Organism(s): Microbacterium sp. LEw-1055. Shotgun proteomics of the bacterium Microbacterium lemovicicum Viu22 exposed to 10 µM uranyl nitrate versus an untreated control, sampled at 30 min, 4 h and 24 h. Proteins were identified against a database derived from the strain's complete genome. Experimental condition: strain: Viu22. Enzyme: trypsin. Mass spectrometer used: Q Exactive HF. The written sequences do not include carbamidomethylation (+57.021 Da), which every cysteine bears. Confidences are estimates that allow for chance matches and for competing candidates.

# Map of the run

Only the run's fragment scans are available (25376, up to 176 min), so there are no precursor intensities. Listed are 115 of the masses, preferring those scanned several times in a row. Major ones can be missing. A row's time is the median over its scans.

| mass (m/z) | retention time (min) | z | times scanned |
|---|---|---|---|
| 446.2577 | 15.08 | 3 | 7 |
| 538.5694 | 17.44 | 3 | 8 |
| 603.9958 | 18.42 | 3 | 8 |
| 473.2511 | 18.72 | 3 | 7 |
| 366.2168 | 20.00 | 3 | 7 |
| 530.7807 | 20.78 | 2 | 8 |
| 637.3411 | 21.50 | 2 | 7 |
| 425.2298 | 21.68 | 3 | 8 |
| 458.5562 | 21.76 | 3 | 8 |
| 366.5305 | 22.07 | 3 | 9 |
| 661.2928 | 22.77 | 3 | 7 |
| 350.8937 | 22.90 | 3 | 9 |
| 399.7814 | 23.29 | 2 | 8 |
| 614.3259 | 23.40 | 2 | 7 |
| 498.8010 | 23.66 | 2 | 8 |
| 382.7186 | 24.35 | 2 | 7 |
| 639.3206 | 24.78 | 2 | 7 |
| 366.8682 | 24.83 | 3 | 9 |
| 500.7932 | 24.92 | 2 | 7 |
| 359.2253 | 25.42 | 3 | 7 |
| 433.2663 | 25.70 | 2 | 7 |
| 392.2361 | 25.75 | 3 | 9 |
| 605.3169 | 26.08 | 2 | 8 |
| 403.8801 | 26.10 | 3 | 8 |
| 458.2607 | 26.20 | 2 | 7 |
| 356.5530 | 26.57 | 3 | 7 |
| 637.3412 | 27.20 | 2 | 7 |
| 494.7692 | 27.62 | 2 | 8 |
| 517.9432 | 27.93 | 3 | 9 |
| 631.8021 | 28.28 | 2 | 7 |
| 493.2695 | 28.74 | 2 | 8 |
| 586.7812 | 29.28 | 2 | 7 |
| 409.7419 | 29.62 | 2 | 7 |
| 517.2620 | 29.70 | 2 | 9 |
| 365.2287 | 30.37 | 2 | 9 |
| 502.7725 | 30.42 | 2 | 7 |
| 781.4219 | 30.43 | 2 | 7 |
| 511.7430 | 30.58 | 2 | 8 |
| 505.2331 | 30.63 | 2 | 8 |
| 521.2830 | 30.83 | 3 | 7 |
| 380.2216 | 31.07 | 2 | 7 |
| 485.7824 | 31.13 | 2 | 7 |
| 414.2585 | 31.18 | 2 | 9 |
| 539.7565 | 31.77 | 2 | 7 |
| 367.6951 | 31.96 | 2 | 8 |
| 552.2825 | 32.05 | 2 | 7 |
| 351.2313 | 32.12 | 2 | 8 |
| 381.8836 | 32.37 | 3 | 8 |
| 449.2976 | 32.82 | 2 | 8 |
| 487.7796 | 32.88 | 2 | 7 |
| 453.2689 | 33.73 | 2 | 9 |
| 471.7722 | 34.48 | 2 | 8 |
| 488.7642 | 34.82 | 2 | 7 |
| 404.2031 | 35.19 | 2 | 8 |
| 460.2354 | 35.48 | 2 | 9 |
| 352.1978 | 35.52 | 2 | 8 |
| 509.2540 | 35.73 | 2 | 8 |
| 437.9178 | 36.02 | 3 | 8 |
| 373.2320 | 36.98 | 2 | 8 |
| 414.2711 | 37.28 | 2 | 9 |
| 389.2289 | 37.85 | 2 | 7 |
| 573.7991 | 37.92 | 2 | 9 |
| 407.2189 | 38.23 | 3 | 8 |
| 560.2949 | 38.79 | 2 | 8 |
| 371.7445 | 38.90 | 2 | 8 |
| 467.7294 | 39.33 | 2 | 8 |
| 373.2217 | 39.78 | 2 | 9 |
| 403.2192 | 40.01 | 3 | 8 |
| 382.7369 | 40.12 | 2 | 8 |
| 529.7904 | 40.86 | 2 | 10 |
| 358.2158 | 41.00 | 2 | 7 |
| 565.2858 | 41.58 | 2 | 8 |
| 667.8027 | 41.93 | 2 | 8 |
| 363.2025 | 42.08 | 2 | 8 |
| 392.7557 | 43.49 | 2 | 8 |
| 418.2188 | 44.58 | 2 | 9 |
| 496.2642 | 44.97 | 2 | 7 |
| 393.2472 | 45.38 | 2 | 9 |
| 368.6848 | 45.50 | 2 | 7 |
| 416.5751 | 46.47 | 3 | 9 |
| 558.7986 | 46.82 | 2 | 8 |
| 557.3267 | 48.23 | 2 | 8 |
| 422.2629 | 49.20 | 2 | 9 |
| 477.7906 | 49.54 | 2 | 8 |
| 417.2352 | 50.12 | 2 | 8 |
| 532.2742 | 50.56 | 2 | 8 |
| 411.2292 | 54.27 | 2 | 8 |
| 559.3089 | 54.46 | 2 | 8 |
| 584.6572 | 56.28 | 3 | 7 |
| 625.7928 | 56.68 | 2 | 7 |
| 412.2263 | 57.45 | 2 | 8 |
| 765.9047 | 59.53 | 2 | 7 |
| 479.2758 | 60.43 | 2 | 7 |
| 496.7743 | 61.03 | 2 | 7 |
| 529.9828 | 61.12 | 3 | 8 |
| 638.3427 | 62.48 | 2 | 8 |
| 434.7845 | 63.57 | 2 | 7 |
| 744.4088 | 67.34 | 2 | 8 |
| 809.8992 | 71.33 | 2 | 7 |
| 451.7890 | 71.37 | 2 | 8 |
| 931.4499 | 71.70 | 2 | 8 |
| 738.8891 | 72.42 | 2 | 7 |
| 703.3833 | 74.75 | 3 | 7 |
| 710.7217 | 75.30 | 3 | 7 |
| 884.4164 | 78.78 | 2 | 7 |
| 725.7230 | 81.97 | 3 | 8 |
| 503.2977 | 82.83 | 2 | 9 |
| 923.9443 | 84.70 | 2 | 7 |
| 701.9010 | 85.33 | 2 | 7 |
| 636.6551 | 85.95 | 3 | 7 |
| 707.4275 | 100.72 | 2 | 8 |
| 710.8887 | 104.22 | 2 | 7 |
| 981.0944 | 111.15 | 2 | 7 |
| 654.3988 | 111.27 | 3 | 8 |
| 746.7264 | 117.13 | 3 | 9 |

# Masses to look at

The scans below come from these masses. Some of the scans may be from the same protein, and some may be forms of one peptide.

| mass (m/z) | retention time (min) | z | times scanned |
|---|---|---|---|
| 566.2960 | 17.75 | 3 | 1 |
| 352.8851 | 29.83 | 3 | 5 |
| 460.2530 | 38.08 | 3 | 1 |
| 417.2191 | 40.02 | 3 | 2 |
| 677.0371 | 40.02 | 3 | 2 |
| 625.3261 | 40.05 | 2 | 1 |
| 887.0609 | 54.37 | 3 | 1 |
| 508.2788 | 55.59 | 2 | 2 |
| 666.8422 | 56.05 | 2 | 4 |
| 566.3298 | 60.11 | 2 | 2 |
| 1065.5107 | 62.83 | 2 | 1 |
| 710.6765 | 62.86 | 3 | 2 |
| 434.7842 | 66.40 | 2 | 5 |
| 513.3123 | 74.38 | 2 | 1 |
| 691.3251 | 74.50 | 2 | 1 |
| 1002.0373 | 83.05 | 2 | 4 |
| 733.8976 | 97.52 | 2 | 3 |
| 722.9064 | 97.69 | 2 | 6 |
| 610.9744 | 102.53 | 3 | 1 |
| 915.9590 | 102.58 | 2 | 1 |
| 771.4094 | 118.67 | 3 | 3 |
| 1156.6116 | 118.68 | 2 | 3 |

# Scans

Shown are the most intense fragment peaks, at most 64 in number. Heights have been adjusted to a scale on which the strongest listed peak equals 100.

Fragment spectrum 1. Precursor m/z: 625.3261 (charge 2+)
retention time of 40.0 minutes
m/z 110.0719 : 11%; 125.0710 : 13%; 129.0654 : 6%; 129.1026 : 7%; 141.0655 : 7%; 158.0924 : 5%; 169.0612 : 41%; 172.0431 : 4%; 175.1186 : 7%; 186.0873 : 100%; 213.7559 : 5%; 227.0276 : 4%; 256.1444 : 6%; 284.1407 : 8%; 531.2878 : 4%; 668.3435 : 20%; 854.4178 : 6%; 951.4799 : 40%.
Likeliest peptide: GQIPWHENIR, 0.99
Assignments:
110.07 → imm H
158.09 → a2
169.06 → b2-NH3
175.12 → y1
186.09 → b2
256.14 → int. PW-CO
284.14 → int. PW
531.29 → y4
668.34 → y5
854.42 → y6
951.48 → y7

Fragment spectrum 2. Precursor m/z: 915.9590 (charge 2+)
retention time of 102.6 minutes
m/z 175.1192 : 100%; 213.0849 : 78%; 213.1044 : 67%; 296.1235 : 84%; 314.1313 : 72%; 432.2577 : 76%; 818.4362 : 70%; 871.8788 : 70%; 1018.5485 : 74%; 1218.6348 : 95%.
Likeliest peptide: ADPDTLAETVSAIDASVR, 0.90
Assignments:
175.12 → y1
432.26 → y4
818.44 → y8
1018.55 → y10
1218.63 → y12

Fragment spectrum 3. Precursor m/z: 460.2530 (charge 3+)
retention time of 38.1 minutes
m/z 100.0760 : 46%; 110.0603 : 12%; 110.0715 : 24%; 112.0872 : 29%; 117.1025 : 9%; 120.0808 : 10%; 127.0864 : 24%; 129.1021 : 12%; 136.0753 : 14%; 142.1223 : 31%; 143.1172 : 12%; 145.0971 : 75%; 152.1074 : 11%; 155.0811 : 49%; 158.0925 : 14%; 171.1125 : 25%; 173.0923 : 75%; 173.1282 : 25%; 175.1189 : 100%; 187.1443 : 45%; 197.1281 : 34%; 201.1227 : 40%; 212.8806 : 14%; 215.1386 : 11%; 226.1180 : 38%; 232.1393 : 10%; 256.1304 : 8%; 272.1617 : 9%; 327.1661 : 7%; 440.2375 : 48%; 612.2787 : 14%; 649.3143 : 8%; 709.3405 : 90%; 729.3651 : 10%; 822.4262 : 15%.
Likeliest peptide: LTATAVLPGDAHGR, 0.99
Assignments:
110.07 → imm H
112.09 → imm R-NH3
127.09 → int. PG-CO
143.12 → int. AV-CO
145.10 → int. TA-CO
155.08 → int. PG
158.09 → y1-NH3
171.11 → int. AV
173.09 → int. TA
175.12 → y1
187.14 → a2
197.13 → b2-H2O
215.14 → b2
232.14 → y2
272.16 → int. TAV
440.24 → y4
612.28 → y6
709.34 → y7
822.43 → y8

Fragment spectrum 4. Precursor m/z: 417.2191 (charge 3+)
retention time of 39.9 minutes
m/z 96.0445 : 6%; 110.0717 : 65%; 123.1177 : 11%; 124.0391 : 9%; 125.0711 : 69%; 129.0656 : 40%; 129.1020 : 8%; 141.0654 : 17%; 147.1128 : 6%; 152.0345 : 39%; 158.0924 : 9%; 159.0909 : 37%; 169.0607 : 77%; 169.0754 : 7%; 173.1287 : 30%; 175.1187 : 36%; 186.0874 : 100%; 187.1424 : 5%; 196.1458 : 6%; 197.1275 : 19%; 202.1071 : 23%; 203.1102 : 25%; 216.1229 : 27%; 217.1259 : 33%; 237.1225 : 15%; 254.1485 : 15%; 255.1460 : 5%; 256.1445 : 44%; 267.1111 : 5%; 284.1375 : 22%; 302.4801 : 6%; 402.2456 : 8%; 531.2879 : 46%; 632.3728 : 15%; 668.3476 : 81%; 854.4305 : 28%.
The same neutral mass as scan 1, at another charge and at about the same time. The peaks in common include scan 1's b2, y1, y4, y5 and y6.
Likeliest peptide: GQIPWHENIR, 0.99
Assignments:
110.07 → imm H
158.09 → a2
159.09 → imm W
169.06 → b2-NH3
175.12 → y1
186.09 → b2
256.14 → int. PW-CO
267.11 → int. HE
284.14 → int. PW
402.25 → y3
531.29 → y4
668.35 → y5
854.43 → y6

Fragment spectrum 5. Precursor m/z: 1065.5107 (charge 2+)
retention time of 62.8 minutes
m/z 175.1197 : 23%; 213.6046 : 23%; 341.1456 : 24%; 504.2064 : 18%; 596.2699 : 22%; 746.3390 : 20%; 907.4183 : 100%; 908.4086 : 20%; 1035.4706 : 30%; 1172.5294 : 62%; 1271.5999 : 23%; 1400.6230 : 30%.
Likeliest peptide: LPGGEYIEVHQPVDEYER, 0.90
Assignments:
175.12 → y1
341.15 → int. PGGE
504.21 → int. PGGEY
596.27 → y4
907.42 → y7
1035.47 → y8
1172.53 → y9
1271.60 → y10
1400.62 → y11

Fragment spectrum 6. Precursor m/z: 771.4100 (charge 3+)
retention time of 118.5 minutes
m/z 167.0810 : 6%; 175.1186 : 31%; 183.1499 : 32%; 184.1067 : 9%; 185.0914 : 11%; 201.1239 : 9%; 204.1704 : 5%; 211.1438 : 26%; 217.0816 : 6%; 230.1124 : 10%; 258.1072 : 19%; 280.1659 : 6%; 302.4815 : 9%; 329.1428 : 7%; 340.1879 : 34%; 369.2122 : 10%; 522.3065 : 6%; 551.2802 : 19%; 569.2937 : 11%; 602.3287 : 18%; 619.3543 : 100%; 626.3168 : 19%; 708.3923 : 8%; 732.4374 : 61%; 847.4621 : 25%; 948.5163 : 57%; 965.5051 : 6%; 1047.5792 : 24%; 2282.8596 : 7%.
Likeliest peptide: GATPLEPSLAAADAVTDIPSFLR, 0.90
Assignments:
167.08 → int. PS-H2O
175.12 → y1
183.15 → int. PL-CO
185.09 → int. PS
201.12 → int. SL
211.14 → int. PL
217.08 → int. TD
230.11 → b3
258.11 → int. AAD
329.14 → int. AAAD
340.19 → int. PLE
369.21 → int. PSLA
522.31 → y4
551.28 → b6-H2O
569.29 → b6
602.33 → y5-NH3
619.35 → y5
732.44 → y6
847.46 → y7
948.52 → y8
1047.58 → y9

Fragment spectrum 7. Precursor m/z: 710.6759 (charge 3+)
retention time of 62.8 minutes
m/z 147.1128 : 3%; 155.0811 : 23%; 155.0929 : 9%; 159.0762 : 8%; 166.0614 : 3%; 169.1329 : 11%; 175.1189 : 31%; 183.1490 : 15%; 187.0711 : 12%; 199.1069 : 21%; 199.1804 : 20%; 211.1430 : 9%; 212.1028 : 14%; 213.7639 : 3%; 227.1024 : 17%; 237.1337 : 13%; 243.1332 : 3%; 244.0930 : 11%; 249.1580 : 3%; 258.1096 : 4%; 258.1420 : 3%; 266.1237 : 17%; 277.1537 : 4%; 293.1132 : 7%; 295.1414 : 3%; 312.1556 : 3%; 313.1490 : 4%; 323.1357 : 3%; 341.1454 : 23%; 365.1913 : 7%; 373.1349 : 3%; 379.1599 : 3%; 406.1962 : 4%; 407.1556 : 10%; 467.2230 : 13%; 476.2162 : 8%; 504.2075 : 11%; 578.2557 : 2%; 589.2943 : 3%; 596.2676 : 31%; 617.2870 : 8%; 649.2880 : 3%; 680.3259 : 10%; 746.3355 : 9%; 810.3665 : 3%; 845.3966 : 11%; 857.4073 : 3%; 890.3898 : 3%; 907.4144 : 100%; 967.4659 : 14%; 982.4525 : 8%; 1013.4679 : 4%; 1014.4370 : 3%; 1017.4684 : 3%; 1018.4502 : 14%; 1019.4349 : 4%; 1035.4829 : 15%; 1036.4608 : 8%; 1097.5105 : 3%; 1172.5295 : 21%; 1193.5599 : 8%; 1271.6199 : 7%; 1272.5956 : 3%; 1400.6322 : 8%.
The same neutral mass as scan 5, at another charge and at about the same time. The peaks in common include that scan's y1, y4, y7, y8, y9, y10 and y11.
Likeliest peptide: LPGGEYIEVHQPVDEYER, 0.99
Assignments:
155.08 → int. PG
159.08 → int. GE-CO
175.12 → y1
183.15 → a2
187.07 → int. GE
211.14 → b2
212.10 → int. PGG
237.13 → int. VH
243.13 → int. IE
244.09 → int. GGE
249.16 → int. YI-CO
266.12 → int. HQ
277.15 → int. YI
293.11 → int. EY
312.16 → int. PVD
341.15 → int. PGGE
365.19 → int. VHQ
406.20 → int. EYI
407.16 → int. GGEY
467.22 → y3
504.21 → int. PGGEY
578.26 → y4-H2O
589.29 → a6
596.27 → y4
617.29 → b6
810.37 → y6
890.39 → y7-NH3
907.41 → y7
1017.47 → y8-H2O
1018.45 → y8-NH3
1035.48 → y8
1172.53 → y9
1271.62 → y10
1400.63 → y11

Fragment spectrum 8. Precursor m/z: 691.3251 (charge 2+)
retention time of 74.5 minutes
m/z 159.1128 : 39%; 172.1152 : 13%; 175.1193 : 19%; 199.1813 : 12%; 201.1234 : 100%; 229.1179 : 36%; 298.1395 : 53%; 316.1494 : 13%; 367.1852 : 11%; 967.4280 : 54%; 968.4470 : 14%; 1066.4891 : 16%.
Likeliest peptide: DLSVSESTWAMR, 0.90
Assignments:
175.12 → y1
201.12 → a2
229.12 → b2
298.14 → b3-H2O
316.15 → b3
967.43 → y8
1066.49 → y9

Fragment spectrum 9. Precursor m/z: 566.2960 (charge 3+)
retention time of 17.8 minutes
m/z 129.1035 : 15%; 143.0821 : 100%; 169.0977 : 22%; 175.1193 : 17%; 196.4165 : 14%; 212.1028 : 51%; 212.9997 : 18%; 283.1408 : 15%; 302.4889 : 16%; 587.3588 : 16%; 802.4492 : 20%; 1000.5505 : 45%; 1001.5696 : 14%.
Likeliest peptide: AAAPNASNPTTNIKNGR, 0.90
Assignments:
143.08 → b2
169.10 → int. AP
175.12 → y1
212.10 → int. PN
283.14 → int. APN
587.36 → y5
802.45 → y7
1000.55 → y9

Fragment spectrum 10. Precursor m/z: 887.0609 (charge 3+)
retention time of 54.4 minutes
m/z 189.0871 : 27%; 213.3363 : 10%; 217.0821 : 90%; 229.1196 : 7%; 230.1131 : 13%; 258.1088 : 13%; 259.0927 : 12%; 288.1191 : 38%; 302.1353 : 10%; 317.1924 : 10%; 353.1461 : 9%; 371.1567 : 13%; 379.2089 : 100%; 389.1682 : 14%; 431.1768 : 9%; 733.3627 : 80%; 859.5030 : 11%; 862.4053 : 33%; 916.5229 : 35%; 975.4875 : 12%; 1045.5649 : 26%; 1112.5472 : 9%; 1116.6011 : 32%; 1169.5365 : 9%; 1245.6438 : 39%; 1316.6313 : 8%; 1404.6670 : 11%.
Likeliest peptide: TDATQEQTDEHSFGHLEPAADGFR, 0.90
Assignments:
189.09 → a2
217.08 → b2
230.11 → int. TQ
258.11 → int. QE
288.12 → b3
371.16 → b4-H2O
379.21 → y3
389.17 → b4
733.36 → y7
862.41 → y8
975.49 → y9
1112.55 → y10
1316.63 → y12
Another precursor seems to contribute: TAEEVEAEGTTGALVAAR (2+), giving b3 302.14, y3 317.19, b4 431.18, y9 859.50, y10 916.52, y11 1045.56, y12 1116.60, y13 1245.64

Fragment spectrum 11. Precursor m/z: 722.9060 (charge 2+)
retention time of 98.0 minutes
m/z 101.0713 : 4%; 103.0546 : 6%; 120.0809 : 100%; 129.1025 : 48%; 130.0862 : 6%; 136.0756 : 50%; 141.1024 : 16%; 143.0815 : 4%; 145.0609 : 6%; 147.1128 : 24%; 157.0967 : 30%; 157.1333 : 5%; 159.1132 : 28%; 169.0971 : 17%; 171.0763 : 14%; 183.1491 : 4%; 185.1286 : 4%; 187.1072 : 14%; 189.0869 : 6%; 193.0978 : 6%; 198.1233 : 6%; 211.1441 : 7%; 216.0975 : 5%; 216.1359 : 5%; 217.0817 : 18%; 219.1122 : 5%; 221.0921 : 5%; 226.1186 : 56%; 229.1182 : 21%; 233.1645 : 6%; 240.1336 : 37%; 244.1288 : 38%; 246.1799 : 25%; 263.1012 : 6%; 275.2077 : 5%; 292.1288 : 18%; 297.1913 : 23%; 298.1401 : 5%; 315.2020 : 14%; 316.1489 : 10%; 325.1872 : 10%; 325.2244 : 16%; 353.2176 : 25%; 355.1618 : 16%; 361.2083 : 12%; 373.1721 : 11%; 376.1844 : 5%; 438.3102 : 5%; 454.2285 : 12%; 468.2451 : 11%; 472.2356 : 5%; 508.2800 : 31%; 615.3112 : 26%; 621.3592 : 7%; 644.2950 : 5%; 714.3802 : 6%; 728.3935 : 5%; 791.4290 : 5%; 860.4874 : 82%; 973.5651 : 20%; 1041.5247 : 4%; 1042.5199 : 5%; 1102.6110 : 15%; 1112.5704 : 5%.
Likeliest peptide: VGSVELPAAIFDVK, 0.99
Assignments:
120.08 → imm F
129.10 → a2
130.09 → y1-NH3
141.10 → int. PA-CO
143.08 → int. AA
145.06 → int. GS
147.11 → y1
157.10 → b2
157.13 → int. AI-CO
159.11 → int. SV-CO
169.10 → int. PA
183.15 → int. LP-CO
185.13 → int. AI
187.11 → int. SV
211.14 → int. LP
216.14 → a3
226.12 → b3-H2O
229.12 → int. VE
240.13 → int. PAA
244.13 → b3
246.18 → y2
263.10 → int. FD
298.14 → int. SVE-H2O
316.15 → int. SVE
325.19 → b4-H2O
353.22 → int. LPAA
361.21 → y3
373.17 → int. GSVE
376.18 → int. IFD
454.23 → b5-H2O
472.24 → b5
508.28 → y4
615.31 → int. PAAIFD
621.36 → y5
714.38 → parent-NH3++
860.49 → y8
973.57 → y9
1102.61 → y10

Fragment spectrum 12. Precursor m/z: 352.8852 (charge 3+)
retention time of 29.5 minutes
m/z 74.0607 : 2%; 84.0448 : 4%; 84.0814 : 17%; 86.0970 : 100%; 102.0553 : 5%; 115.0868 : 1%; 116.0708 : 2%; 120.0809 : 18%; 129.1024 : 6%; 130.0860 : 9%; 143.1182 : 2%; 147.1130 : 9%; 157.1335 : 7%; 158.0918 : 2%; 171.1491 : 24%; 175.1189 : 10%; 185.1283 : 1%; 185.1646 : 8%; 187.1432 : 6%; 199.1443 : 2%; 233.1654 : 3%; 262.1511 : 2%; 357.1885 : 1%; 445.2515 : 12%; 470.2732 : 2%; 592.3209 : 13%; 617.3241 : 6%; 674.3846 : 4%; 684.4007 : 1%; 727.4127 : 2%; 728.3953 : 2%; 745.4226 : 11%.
Likeliest peptide: VVLAERLEK, 0.99
Assignments:
74.06 → y1++
84.04 → imm E-H2O
84.08 → imm K-NH3
86.10 → imm L/I
102.06 → imm E
129.10 → y1-H2O
130.09 → y1-NH3
147.11 → y1
157.13 → int. LA-CO
171.15 → a2
185.13 → int. LA
199.14 → b2
357.19 → int. AER
470.27 → int. LAER
674.38 → y5
727.41 → y6-H2O
728.40 → y6-NH3
745.42 → y6

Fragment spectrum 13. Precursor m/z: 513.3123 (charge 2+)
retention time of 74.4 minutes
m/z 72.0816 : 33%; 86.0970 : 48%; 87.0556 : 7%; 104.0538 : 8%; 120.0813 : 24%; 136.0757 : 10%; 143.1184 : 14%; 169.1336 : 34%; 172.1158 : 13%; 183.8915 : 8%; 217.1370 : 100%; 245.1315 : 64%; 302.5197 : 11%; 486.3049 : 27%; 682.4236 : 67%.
Likeliest peptide: MLVPVTLPR, 0.90
Assignments:
72.08 → imm V
86.10 → imm L/I
104.05 → imm M
217.14 → a2
245.13 → b2
486.30 → y4
682.42 → y6

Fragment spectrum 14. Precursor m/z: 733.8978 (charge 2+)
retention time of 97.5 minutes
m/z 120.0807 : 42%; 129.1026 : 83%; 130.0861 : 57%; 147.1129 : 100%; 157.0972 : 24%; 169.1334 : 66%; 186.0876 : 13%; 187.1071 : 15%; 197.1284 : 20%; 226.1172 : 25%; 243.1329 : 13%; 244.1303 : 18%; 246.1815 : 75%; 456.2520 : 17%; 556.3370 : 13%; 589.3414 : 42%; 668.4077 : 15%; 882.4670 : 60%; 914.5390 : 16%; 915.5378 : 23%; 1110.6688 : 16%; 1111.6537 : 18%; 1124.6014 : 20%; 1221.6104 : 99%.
Likeliest peptide: VGSVELPAAIFDVK with a sodium ion in place of a proton (+21.982 Da); the site is not settled, 0.40
Assignments:
120.08 → imm F
129.10 → a2
130.09 → y1-NH3
147.11 → y1
157.10 → b2
187.11 → int. SV
226.12 → b3-H2O
243.13 → int. EL
244.13 → b3
246.18 → y2
882.47 → y8
1124.60 → y10
1221.61 → b12

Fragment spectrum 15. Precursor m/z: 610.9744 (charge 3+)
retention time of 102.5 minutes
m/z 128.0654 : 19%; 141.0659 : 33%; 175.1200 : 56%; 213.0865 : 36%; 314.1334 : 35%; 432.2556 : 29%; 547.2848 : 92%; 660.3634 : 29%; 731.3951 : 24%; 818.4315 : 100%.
Same neutral mass as scan 2, in a different charge state and at about the same time. The peaks in common include that scan's y1, y4 and y8.
Likeliest peptide: ADPDTLAETVSAIDASVR, 0.90
Assignments:
175.12 → y1
213.09 → int. DP
314.13 → int. PDT
432.26 → y4
547.28 → y5
660.36 → y6
731.40 → y7
818.43 → y8

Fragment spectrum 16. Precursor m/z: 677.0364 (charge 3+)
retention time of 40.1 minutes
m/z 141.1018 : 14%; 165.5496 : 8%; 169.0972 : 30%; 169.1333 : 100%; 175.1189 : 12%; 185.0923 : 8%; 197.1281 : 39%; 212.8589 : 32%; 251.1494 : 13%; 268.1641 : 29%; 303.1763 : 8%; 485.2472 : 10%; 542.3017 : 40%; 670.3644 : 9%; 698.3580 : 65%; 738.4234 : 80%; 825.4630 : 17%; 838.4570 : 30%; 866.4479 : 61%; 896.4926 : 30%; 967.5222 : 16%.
Likeliest peptide: RAAADAAAPAPVAASPVPAAAGR, 0.90
Assignments:
141.10 → int. AP-CO
169.10 → int. AP
169.13 → int. PV-CO
175.12 → y1
185.09 → int. SP
197.13 → int. PV
268.16 → int. APV
303.18 → y3
485.25 → b5
542.30 → y6
670.36 → a8
698.36 → b8
738.42 → y8
825.46 → y9
838.46 → a10
866.45 → b10
896.49 → y10
967.52 → y11

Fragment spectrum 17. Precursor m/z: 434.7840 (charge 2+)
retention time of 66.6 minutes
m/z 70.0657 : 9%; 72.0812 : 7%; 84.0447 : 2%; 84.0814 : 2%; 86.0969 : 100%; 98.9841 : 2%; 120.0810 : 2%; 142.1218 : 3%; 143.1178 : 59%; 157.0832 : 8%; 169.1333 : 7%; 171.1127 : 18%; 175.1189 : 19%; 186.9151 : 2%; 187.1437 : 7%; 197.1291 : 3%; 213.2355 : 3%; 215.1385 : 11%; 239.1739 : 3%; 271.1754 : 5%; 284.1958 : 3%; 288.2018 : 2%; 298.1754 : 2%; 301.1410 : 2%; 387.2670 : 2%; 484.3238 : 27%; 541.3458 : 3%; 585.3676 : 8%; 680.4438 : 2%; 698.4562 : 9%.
Likeliest peptide: GLLTPVLR, 0.99
Assignments:
70.07 → imm P
72.08 → imm V
86.10 → imm L/I
143.12 → a2
169.13 → int. PV-CO
171.11 → b2
175.12 → y1
187.14 → int. LT-CO
197.13 → int. PV
215.14 → int. LT
271.18 → y2-NH3
284.20 → b3
288.20 → y2
298.18 → int. TPV
387.27 → y3
484.32 → y4
585.37 → y5
680.44 → y6-H2O
698.46 → y6

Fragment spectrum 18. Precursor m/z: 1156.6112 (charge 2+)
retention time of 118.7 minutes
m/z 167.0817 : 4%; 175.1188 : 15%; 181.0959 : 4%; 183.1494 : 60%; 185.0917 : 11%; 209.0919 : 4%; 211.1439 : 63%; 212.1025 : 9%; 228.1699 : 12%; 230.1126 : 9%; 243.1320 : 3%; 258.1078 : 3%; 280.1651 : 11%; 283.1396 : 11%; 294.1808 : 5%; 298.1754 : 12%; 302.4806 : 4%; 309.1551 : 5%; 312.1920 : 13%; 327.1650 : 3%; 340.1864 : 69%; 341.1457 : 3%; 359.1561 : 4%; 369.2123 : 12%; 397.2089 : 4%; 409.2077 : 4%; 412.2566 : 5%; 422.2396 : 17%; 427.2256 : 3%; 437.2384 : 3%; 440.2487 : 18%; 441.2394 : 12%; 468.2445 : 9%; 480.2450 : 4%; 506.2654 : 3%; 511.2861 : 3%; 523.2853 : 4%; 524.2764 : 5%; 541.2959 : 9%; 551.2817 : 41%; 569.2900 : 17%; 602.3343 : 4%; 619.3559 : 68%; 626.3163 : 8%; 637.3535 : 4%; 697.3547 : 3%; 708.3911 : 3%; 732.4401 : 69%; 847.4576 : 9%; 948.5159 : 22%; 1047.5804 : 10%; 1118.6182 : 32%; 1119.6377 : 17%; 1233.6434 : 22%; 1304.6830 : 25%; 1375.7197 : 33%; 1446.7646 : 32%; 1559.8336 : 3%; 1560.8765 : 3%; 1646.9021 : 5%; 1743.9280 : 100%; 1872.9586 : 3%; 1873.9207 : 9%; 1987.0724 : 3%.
Same neutral mass as scan 6, at another charge and at about the same time. Shared peaks include scan 6's b3, b6, y1, y5, y6, y7, y8 and y9.
Likeliest peptide: GATPLEPSLAAADAVTDIPSFLR, 0.99
Assignments:
167.08 → int. PS-H2O
175.12 → y1
183.15 → int. PL-CO
185.09 → int. PS
211.14 → int. PL
212.10 → b3-H2O
230.11 → b3
243.13 → int. LE
258.11 → int. AAD
280.17 → int. PSL-H2O
294.18 → int. TPL-H2O
298.18 → int. PSL
309.16 → b4-H2O
312.19 → int. TPL
327.17 → b4
340.19 → int. PLE
369.21 → int. PSLA
412.26 → a5
422.24 → b5-H2O
437.24 → int. PLEP
440.25 → b5
511.29 → int. PSLAAA
541.30 → a6
551.28 → b6-H2O
569.29 → b6
602.33 → y5-NH3
619.36 → y5
637.35 → int. PLEPSL
732.44 → y6
847.46 → y7
948.52 → y8
1047.58 → y9
1118.62 → y10
1233.64 → y11
1304.68 → y12
1375.72 → y13
1446.76 → y14
1559.83 → y15
1743.93 → y17
1872.96 → y18

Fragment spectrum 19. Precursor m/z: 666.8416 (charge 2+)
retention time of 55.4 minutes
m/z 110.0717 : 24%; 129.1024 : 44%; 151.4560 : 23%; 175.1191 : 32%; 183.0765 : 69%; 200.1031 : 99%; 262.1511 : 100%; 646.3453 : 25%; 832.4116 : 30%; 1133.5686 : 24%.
Likeliest peptide: AQSTLADVVADSR, 0.90
Assignments:
175.12 → y1
183.08 → b2-NH3
200.10 → b2
262.15 → y2
646.35 → y6
832.41 → y8
1133.57 → y11

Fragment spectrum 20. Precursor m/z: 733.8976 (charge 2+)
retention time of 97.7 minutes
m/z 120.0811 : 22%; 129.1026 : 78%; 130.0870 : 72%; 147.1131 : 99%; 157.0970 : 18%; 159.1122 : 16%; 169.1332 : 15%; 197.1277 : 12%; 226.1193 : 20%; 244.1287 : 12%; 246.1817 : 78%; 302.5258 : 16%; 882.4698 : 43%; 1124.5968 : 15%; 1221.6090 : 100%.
Likeliest peptide: VGSVELPAAIFDVK plus a sodium ion in place of a proton (+21.982 Da), site not determined, 0.40
Assignments:
120.08 → imm F
129.10 → a2
130.09 → y1-NH3
147.11 → y1
157.10 → b2
226.12 → b3-H2O
244.13 → b3
246.18 → y2
882.47 → y8
1124.60 → y10
1221.61 → b12

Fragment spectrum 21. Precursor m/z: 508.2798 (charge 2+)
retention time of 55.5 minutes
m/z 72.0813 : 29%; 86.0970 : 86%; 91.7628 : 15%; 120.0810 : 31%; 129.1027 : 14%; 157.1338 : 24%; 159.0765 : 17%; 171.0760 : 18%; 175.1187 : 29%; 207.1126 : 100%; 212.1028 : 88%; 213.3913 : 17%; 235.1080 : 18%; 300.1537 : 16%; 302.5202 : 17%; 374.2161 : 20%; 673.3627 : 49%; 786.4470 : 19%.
Likeliest peptide: ASALDALAAGR, 0.99
Assignments:
86.10 → imm L/I
159.08 → b2
175.12 → y1
212.10 → b3-H2O
300.15 → int. ALD
374.22 → y4
673.36 → y7
786.45 → y8

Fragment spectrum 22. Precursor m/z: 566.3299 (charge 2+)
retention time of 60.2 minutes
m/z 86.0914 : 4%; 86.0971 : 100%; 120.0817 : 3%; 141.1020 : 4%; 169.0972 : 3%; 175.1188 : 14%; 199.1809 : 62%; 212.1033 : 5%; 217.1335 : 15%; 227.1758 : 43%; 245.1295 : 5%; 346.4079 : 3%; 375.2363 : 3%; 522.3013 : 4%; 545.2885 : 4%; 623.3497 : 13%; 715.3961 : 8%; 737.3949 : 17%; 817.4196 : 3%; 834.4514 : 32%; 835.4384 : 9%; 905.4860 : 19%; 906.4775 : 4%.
Likeliest peptide: ILAPNTFTVR, 0.99
Assignments:
86.10 → imm L/I
120.08 → imm F
141.10 → int. AP-CO
169.10 → int. AP
175.12 → y1
199.18 → a2
212.10 → int. PN
227.18 → b2
375.24 → y3
522.30 → y4
623.35 → y5
737.39 → y6
817.42 → y7-NH3
834.45 → y7
905.49 → y8

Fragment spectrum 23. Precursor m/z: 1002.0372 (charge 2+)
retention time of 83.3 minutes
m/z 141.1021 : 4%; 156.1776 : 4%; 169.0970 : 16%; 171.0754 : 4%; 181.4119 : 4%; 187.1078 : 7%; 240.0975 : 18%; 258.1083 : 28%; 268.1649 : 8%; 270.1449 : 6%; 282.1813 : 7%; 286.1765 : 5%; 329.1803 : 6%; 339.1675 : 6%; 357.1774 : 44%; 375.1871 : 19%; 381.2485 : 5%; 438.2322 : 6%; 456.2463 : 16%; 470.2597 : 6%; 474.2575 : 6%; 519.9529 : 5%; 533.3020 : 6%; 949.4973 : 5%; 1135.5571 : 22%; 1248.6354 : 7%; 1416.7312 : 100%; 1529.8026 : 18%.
Likeliest peptide: STSVVLPALGESVTEGTVTR, 0.90
Assignments:
141.10 → int. PA-CO
169.10 → int. PA
171.08 → b2-H2O
187.11 → int. SV
258.11 → b3-H2O
268.16 → int. SVV-H2O
282.18 → int. LPA
286.18 → int. SVV
357.18 → b4-H2O
375.19 → b4
381.25 → int. VLPA
456.25 → b5-H2O
474.26 → b5
533.30 → y5
949.50 → y9
1135.56 → y11
1248.64 → y12
1416.73 → y14
1529.80 → y15

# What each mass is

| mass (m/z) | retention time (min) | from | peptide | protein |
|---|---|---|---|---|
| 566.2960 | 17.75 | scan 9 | AAAPNASNPTTNIKNGR | - |
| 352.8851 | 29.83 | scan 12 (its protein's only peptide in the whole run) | VVLAERLEK | rbfA (rests on one peptide) |
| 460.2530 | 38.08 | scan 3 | LTATAVLPGDAHGR | - |
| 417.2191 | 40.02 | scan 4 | GQIPWHENIR | Cytochrome bc1 complex cytochrome b subunit (A0A2T7WW73) |
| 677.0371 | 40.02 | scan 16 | RAAADAAAPAPVAASPVPAAAGR | - |
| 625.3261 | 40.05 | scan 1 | GQIPWHENIR | Cytochrome bc1 complex cytochrome b subunit (A0A2T7WW73) |
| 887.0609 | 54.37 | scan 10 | TDATQEQTDEHSFGHLEPAADGFR | - |
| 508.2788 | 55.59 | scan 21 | ASALDALAAGR | - |
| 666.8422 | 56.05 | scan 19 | AQSTLADVVADSR | - |
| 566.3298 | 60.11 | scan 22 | ILAPNTFTVR | - |
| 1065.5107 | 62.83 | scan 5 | LPGGEYIEVHQPVDEYER | a variant or close relative of Cytochrome bc1 complex cytochrome b subunit (A0A2T7WW73) |
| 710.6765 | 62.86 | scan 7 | LPGGEYIEVHQPVDEYER | a variant or close relative of Cytochrome bc1 complex cytochrome b subunit (A0A2T7WW73) |
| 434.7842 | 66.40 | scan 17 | GLLTPVLR | a variant or close relative of Dihydrolipoamide acetyltransferase component of pyruvate dehydrogenase complex (A0A4Y3QKW4) |
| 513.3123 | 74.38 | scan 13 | MLVPVTLPR | - |
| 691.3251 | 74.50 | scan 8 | DLSVSESTWAMR | trpD1 |
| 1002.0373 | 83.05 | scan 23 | STSVVLPALGESVTEGTVTR | Dihydrolipoamide acetyltransferase component of pyruvate dehydrogenase complex (A0A4Y3QKW4) |
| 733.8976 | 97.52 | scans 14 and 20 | VGSVELPAAIFDVK plus a sodium ion in place of a proton (+21.982 Da), site not determined (only a guess) | - |
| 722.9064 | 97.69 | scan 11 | VGSVELPAAIFDVK | - |
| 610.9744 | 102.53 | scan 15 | ADPDTLAETVSAIDASVR | - |
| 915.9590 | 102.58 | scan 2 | ADPDTLAETVSAIDASVR | - |
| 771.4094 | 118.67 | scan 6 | GATPLEPSLAAADAVTDIPSFLR | - |
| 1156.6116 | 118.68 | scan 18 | GATPLEPSLAAADAVTDIPSFLR | - |

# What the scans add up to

- Scans 1, 4, 5 and 7: 2 peptides of Cytochrome bc1 complex cytochrome b subunit (DC432_02360, A0A2T7WW73, Microbacterium testaceum) or of its close relatives.
- Scans 17 and 23: 2 peptides of Dihydrolipoamide acetyltransferase component of pyruvate dehydrogenase complex (MTE01_15340, A0A4Y3QKW4, Microbacterium testaceum) or of its close relatives.